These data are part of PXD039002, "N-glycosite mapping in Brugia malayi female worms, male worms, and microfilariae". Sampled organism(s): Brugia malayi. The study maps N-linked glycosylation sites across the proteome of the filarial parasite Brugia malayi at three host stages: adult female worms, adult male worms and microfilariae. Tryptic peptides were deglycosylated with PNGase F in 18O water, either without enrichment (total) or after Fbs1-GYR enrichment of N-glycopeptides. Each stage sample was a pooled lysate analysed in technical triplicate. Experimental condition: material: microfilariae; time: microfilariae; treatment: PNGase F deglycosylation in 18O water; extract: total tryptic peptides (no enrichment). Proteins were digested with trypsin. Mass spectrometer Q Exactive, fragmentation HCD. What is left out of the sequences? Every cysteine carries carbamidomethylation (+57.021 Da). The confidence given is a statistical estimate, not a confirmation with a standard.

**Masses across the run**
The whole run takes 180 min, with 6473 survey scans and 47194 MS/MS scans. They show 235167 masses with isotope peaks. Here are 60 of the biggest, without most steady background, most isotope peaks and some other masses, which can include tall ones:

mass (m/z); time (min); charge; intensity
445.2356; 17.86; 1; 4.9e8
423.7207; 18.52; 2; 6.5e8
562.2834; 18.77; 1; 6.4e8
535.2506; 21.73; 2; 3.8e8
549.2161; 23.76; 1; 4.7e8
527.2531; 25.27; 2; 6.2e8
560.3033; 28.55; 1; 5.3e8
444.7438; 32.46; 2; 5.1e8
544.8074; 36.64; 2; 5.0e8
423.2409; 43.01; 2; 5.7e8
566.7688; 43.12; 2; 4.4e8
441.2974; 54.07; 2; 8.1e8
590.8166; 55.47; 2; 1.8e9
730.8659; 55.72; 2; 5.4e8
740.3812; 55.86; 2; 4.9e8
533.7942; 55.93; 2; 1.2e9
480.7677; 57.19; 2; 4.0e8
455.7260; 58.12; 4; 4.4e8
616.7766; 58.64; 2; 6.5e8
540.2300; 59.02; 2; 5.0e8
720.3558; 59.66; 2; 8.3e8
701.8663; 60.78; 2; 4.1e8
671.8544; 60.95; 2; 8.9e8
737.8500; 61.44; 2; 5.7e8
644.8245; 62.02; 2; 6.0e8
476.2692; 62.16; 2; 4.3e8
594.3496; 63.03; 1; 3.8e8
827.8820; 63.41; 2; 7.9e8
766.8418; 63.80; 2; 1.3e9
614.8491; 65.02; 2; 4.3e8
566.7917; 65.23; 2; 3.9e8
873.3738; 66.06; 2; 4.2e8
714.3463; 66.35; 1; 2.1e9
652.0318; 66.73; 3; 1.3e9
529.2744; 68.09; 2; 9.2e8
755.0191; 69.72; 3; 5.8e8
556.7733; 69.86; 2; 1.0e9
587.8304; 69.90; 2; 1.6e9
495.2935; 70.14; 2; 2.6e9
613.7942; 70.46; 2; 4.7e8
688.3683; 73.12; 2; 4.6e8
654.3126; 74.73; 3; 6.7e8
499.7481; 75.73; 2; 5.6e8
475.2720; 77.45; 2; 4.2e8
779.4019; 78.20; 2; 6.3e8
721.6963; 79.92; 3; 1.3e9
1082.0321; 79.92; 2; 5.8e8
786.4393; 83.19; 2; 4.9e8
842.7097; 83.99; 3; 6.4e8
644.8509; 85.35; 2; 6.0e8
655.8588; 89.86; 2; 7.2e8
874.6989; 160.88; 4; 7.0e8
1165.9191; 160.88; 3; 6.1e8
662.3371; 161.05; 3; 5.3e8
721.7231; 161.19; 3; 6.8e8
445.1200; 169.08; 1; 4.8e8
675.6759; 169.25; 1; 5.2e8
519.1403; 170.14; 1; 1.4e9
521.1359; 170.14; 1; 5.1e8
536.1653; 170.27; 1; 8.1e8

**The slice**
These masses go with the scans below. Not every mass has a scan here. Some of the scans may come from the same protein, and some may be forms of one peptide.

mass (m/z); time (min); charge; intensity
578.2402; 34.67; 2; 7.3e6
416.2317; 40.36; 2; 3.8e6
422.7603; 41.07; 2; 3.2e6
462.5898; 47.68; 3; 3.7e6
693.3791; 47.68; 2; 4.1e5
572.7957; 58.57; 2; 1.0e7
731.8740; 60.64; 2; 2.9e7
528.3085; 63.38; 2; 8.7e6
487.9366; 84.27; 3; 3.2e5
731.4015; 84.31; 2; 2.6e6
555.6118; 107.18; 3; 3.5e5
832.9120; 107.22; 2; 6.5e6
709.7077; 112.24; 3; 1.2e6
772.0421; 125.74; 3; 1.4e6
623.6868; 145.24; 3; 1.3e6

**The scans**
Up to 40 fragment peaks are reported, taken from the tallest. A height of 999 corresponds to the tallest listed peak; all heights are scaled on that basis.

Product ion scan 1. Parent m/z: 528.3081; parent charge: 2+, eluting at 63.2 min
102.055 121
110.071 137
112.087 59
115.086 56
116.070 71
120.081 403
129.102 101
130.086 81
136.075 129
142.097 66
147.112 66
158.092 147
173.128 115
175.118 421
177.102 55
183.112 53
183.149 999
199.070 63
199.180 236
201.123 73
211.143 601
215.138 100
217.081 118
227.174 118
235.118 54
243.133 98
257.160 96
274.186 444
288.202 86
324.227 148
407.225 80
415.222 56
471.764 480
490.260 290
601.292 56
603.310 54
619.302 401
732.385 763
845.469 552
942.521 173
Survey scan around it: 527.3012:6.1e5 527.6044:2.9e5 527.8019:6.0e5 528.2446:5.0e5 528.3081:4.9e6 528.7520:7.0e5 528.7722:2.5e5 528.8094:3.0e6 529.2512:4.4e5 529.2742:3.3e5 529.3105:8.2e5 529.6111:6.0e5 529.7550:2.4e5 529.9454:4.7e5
Best candidate: LPLLESEVR
ID confidence: 99%
Protein: ATPase ASNA1 homolog (Bm1_42140, A8Q3T2)
Peaks accounted for: 175.12 y1, 274.19 y2, 490.26 y4, 619.30 y5, 732.39 y6, 845.47 y7, 942.52 y8, 471.76 y8^2+, 211.14 b2, 324.23 b3, 158.09 y1-17, 257.16 y2-17, 601.29 y5-18, 183.15 a2, 199.07 int. ES-18, 199.18 int. LL-28, 215.14 int. LE-28, 217.08 int. ES, 227.17 int. LL, 243.13 int. LE, 102.06 imm(E), 112.09 imm(R-17)

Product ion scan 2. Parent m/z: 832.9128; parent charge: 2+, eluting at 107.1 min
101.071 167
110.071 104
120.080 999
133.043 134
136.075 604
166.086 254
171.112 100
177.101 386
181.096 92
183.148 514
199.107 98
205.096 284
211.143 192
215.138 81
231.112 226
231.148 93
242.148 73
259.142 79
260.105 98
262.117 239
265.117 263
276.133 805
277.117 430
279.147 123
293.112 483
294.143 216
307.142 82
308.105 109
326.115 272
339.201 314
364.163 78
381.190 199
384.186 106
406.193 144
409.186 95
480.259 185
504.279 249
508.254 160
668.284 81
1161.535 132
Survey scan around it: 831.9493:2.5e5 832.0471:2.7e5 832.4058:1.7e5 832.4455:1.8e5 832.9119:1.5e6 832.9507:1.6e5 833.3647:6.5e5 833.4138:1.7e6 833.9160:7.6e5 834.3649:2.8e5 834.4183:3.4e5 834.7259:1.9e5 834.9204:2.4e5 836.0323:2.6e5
Best candidate: YELLDSGPTGQPIQF
ID confidence: 90%
Protein: Bm3273 (Bm3273, A0A0H5S7V7)
Peaks accounted for: 166.09 y1, 294.14 y2, 504.28 y4, 293.11 b2, 406.19 b3, 1161.54 b11, 276.13 y2-18, 277.12 y2-17, 265.12 a2, 171.11 int. PT-28, 181.10 int. PT-18, 183.15 int. PI-28, 199.11 int. PT, 211.14 int. PI, 242.15 int. IQ, 339.20 int. QPI, 384.19 int. PTGQ, 101.07 imm(Q), 120.08 imm(F), 136.08 imm(Y)

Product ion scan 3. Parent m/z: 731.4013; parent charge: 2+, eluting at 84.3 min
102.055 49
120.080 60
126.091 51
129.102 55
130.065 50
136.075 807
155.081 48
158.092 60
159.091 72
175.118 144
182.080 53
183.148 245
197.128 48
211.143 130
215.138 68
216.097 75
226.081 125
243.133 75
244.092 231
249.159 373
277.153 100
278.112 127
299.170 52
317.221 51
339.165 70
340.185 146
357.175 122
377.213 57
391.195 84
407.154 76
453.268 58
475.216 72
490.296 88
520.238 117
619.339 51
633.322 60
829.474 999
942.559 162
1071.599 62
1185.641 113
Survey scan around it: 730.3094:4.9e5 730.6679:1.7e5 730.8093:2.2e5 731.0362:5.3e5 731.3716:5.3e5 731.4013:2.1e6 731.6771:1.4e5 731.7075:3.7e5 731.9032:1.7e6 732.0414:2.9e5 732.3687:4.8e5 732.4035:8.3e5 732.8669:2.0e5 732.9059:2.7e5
Best candidate: LYNELPIELTTR
ID confidence: 99%
Protein: Bm2602 (Bm2602, A0A1I9GDE1)
Peaks accounted for: 175.12 y1, 377.21 y3, 490.30 y4, 619.34 y5, 829.47 y7, 942.56 y8, 1071.60 y9, 1185.64 y10, 277.15 b2, 391.20 b3, 520.24 b4, 633.32 b5, 158.09 y1-17, 249.16 a2, 183.15 int. LP-28, 197.13 int. LT-18, 211.14 int. LP, 215.14 int. LT, 216.10 int. NE-28, 226.08 int. NE-18, 243.13 int. EL, 244.09 int. NE, 278.11 int. YN, 339.17 int. NEL-18, 340.19 int. ELP, 357.18 int. NEL, 407.15 int. YNE, 453.27 int. ELPI, 102.06 imm(E), 136.08 imm(Y)

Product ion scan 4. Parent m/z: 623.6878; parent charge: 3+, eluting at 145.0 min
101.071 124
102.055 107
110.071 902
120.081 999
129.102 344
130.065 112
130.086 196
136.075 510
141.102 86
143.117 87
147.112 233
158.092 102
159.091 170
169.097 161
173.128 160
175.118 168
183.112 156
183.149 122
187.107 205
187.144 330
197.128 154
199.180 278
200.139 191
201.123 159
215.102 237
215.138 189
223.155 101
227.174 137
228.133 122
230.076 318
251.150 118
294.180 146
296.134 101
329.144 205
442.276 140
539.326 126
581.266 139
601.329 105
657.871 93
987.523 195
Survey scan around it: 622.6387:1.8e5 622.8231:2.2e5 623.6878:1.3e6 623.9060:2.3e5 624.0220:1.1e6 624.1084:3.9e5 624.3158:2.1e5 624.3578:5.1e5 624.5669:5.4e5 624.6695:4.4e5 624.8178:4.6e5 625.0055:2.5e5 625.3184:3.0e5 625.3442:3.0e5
Best candidate: VDNLLLTLGDGTHLIFK
ID confidence: 90%
Protein: Bm8743 (Bm8743, A0A0J9XMU8)
Peaks accounted for: 147.11 y1, 294.18 y2, 987.52 y9, 601.33 y11^2+, 657.87 y12^2+, 215.10 b2, 329.14 b3, 129.10 y1-18, 130.09 y1-17, 187.11 a2, 187.14 int. LT-28, 197.13 int. LT-18, 199.18 int. LL-28, 200.14 int. NL-28, 215.14 int. LT, 223.16 int. HL-28, 227.17 int. LL, 228.13 int. NL, 230.08 int. DN, 251.15 int. HL, 296.13 int. GTH, 110.07 imm(H), 120.08 imm(F)

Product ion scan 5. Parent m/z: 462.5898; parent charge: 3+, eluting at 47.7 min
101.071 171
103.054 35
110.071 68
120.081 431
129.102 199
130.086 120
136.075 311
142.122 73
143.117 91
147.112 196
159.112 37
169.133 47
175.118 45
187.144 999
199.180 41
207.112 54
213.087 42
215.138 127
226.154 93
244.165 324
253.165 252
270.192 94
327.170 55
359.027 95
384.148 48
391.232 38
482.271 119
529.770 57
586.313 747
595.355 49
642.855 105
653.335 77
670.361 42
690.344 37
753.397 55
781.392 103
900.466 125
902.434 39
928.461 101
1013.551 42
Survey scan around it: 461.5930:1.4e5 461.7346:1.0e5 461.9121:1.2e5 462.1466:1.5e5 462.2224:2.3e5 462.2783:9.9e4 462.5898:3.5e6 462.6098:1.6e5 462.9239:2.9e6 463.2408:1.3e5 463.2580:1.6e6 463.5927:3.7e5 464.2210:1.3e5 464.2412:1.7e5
Best candidate: TLIRPDGNQFPK
ID confidence: 99%
Protein: Proteasome subunit beta (Bma-pbs-1, A0A1P6BLH3)
Peaks accounted for: 147.11 y1, 244.17 y2, 391.23 y3, 902.43 y8, 529.77 y9^2+, 586.31 y10^2+, 642.86 y11^2+, 215.14 b2, 129.10 y1-18, 130.09 y1-17, 226.15 y2-18, 187.14 a2, 213.09 int. PD, 270.19 int. IR, 384.15 int. PDGN, 482.27 int. IRPD, 101.07 imm(Q), 120.08 imm(F)

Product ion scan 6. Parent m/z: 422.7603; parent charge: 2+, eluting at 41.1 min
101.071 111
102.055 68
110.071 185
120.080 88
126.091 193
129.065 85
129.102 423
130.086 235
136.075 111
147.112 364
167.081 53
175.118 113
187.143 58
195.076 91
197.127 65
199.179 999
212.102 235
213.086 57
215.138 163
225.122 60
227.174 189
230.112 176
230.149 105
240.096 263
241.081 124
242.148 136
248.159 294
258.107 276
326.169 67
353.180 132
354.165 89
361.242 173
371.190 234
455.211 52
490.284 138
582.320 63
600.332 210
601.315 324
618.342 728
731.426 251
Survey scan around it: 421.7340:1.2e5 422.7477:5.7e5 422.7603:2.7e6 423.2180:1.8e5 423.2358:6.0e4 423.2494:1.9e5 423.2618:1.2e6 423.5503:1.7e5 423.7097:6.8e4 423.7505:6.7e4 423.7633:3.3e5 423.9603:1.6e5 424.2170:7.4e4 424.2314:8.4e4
Best candidate: LIQELTK
ID confidence: 99%
Protein: ATPase ASNA1 homolog (Bm1_42140, A8Q3T2)
Peaks accounted for: 147.11 y1, 248.16 y2, 361.24 y3, 490.28 y4, 618.34 y5, 731.43 y6, 227.17 b2, 129.10 y1-18, 130.09 y1-17, 230.15 y2-18, 600.33 y5-18, 601.32 y5-17, 199.18 a2, 187.14 int. LT-28, 197.13 int. LT-18, 215.14 int. LT, 230.11 int. QE-28, 240.10 int. QE-18, 242.15 int. IQ, 258.11 int. QE, 353.18 int. IQE-18, 371.19 int. IQE, 101.07 imm(Q), 102.06 imm(E)

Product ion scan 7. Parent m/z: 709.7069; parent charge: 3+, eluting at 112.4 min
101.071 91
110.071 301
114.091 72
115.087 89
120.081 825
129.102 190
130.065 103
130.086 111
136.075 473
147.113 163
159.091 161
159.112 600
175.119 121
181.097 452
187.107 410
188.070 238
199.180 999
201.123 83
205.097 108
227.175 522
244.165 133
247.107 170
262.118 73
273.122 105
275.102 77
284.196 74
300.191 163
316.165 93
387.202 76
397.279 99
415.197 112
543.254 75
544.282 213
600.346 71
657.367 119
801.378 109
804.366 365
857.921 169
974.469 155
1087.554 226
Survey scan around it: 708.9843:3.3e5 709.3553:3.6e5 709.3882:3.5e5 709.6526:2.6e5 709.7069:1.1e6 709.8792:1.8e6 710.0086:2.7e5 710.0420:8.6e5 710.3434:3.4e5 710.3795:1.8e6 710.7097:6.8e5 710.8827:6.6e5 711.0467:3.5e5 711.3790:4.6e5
Best candidate: SVLIISTDPAHNISDAFAQK
ID confidence: 90%
Protein: ATPase ASNA1 homolog (Bm1_42140, A8Q3T2)
Peaks accounted for: 147.11 y1, 801.38 y15^2+, 857.92 y16^2+, 187.11 b2, 300.19 b3, 129.10 y1-18, 130.09 y1-17, 159.11 a2, 101.07 imm(Q), 110.07 imm(H), 120.08 imm(F)

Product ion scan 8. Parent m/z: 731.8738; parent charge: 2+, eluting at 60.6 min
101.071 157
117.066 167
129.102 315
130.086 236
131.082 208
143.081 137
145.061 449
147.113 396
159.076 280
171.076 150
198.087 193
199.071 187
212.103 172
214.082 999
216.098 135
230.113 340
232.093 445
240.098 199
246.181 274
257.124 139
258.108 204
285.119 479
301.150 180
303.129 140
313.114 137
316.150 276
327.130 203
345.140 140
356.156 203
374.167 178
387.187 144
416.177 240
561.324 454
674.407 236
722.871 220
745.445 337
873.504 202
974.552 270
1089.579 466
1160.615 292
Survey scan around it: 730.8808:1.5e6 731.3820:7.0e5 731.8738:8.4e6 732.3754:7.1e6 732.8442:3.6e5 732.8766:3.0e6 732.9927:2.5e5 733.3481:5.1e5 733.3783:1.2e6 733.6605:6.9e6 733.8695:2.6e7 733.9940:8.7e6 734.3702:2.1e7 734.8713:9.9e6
Best candidate: SGSAADTQAISDIVK
ID confidence: 99%
Protein: Proteasome subunit beta (Bma-pbs-1, A0A1P6BLH3)
Peaks accounted for: 147.11 y1, 246.18 y2, 561.32 y5, 674.41 y6, 745.45 y7, 873.50 y8, 974.55 y9, 1089.58 y10, 1160.62 y11, 145.06 b2, 232.09 b3, 303.13 b4, 374.17 b5, 129.10 y1-18, 130.09 y1-17, 214.08 b3-18, 285.12 b4-18, 356.16 b5-18, 117.07 a2, 722.87 prec-18^2+, 131.08 int. SA-28, 143.08 int. AA, 159.08 int. SA, 198.09 int. GSA-18, 212.10 int. TQ-18, 216.10 int. GSA, 230.11 int. TQ, 258.11 int. AAD, 301.15 int. TQA, 316.15 int. ISD, 327.13 int. DTQ-18, 345.14 int. DTQ, 387.19 int. AISD, 416.18 int. ADTQ, 101.07 imm(Q)

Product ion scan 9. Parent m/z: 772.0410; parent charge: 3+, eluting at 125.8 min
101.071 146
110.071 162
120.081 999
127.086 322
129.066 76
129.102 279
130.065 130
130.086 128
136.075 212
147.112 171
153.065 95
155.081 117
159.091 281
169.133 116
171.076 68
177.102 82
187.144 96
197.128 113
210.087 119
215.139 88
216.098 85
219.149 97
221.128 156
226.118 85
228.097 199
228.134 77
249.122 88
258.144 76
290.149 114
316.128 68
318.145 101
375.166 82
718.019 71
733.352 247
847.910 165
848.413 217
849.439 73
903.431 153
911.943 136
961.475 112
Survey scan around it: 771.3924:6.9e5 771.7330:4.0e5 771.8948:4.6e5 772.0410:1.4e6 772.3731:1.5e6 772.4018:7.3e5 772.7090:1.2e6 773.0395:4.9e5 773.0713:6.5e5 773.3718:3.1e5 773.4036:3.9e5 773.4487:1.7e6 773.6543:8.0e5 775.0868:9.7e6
Best candidate: GSTFVQGFLDSQWKPGMTAEK
ID confidence: 90%
Protein: Proteasome subunit beta (Bma-pbs-1, A0A1P6BLH3)
Peaks accounted for: 147.11 y1, 733.35 y7, 847.91 y15^2+, 911.94 y16^2+, 961.48 y17^2+, 129.10 y1-18, 130.09 y1-17, 258.14 y2-18, 903.43 y16-17^2+, 228.10 b3-18, 375.17 b4-18, 127.09 int. PG-28, 155.08 int. PG, 216.10 int. SQ, 221.13 int. TF-28, 228.13 int. VQ, 249.12 int. TF, 101.07 imm(Q), 120.08 imm(F), 159.09 imm(W), 848.41 y15^2+ isotope

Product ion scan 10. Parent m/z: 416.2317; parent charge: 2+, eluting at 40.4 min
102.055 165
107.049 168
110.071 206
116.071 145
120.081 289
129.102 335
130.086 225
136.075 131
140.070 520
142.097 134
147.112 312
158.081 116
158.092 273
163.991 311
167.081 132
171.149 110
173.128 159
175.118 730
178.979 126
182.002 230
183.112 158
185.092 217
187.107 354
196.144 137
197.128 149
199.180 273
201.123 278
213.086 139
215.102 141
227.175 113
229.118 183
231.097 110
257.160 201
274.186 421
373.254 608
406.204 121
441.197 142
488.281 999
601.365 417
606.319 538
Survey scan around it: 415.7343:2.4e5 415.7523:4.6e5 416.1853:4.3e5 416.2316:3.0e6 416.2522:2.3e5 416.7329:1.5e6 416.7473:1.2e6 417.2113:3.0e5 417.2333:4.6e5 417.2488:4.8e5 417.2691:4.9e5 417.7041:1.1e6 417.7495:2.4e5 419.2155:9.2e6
Best candidate: ETLDVVR
ID confidence: 99%
Protein: ATPase ASNA1 homolog (Bm1_42140, A8Q3T2)
Peaks accounted for: 175.12 y1, 274.19 y2, 373.25 y3, 488.28 y4, 601.37 y5, 231.10 b2, 158.09 y1-17, 257.16 y2-17, 213.09 b2-18, 441.20 b4-18, 102.06 a1

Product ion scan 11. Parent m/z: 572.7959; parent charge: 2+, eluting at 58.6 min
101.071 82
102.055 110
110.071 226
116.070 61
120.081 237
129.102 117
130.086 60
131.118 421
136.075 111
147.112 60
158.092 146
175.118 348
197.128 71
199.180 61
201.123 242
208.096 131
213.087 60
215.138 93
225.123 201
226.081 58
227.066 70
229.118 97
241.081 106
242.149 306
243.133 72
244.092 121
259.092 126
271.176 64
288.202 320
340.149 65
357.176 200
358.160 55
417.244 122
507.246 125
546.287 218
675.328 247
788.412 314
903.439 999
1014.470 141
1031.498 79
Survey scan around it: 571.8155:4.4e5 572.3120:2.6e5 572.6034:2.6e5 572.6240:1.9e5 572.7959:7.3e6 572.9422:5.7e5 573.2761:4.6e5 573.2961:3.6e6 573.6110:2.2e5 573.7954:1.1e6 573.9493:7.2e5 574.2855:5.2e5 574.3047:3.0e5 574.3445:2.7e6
Best candidate: QDLIEEELR
ID confidence: 99%
Protein: Bm8743 (Bm8743, A0A0J9XMU8)
Peaks accounted for: 175.12 y1, 288.20 y2, 417.24 y3, 546.29 y4, 675.33 y5, 788.41 y6, 244.09 b2, 357.18 b3, 158.09 y1-17, 271.18 y2-17, 226.08 b2-18, 227.07 b2-17, 340.15 b3-17, 101.07 a1, 102.06 imm(E)

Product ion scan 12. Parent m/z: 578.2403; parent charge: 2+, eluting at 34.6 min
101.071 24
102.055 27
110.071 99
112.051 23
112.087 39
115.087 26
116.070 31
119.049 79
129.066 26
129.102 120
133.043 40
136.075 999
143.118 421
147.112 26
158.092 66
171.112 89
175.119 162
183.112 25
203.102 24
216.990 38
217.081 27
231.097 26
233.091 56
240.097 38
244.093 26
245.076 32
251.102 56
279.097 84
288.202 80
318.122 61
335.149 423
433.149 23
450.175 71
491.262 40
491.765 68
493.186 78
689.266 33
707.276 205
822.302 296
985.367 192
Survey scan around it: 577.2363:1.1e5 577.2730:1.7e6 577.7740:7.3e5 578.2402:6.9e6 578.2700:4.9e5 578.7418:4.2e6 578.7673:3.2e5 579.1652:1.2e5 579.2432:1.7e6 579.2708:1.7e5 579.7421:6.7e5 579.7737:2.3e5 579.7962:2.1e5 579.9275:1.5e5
Best candidate: GLYDEQDCR
ID confidence: 99%
Protein: Bm3273 (Bm3273, A0A0H5S7V7)
Peaks accounted for: 175.12 y1, 335.15 y2, 450.18 y3, 707.28 y5, 822.30 y6, 985.37 y7, 493.19 y7^2+, 171.11 b2, 158.09 y1-17, 318.12 y2-17, 433.15 y3-17, 143.12 a2, 217.08 int. DE-28, 244.09 int. QD, 245.08 int. DE, 251.10 int. YD-28, 279.10 int. YD, 101.07 imm(Q), 102.06 imm(E), 112.09 imm(R-17), 133.04 imm(C(cam)), 136.08 imm(Y)

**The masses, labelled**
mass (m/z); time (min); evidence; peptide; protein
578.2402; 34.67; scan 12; GLYDEQDCR; Bm3273 (A0A0H5S7V7)
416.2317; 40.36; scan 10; ETLDVVR; Bm1_42140
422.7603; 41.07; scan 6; LIQELTK; Bm1_42140
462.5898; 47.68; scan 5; TLIRPDGNQFPK; Bma-pbs-1
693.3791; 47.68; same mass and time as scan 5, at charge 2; TLIRPDGNQFPK; Bma-pbs-1
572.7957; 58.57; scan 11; QDLIEEELR; Bm8743 (A0A0J9XMU8)
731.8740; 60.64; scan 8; SGSAADTQAISDIVK; Bma-pbs-1
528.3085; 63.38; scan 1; LPLLESEVR; Bm1_42140
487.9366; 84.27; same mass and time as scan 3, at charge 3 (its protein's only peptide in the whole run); LYNELPIELTTR; Bm2602 (A0A1I9GDE1) (rests on one peptide)
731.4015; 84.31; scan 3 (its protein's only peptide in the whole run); LYNELPIELTTR; Bm2602 (A0A1I9GDE1) (rests on one peptide)
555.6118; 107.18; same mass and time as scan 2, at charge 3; YELLDSGPTGQPIQF; Bm3273 (A0A0H5S7V7)
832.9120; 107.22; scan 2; YELLDSGPTGQPIQF; Bm3273 (A0A0H5S7V7)
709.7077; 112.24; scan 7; SVLIISTDPAHNISDAFAQK; Bm1_42140
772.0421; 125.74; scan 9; GSTFVQGFLDSQWKPGMTAEK; Bma-pbs-1
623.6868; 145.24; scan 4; VDNLLLTLGDGTHLIFK; Bm8743 (A0A0J9XMU8)

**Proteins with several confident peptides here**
- Scans 1, 6, 7 and 10: 4 peptides of ATPase ASNA1 homolog (Bm1_42140, A8Q3T2). These scans cover residues 49-68, 209-215, 246-252 and 307-315 of its 344 residues.
- Scans 2 and 12: 2 peptides of Bm3273 (Bm3273, A0A0H5S7V7). These scans cover residues 79-87 and 178-192 of its 420 residues.
- Scans 4 and 11: 2 peptides of Bm8743 (Bm8743, A0A0J9XMU8). These scans cover residues 39-47 and 221-237 of its 238 residues.
- Scans 5, 8 and 9: 3 peptides of Proteasome subunit beta (Bma-pbs-1, A0A1P6BLH3). These scans cover residues 64-78, 149-169 and 205-216 of its 232 residues.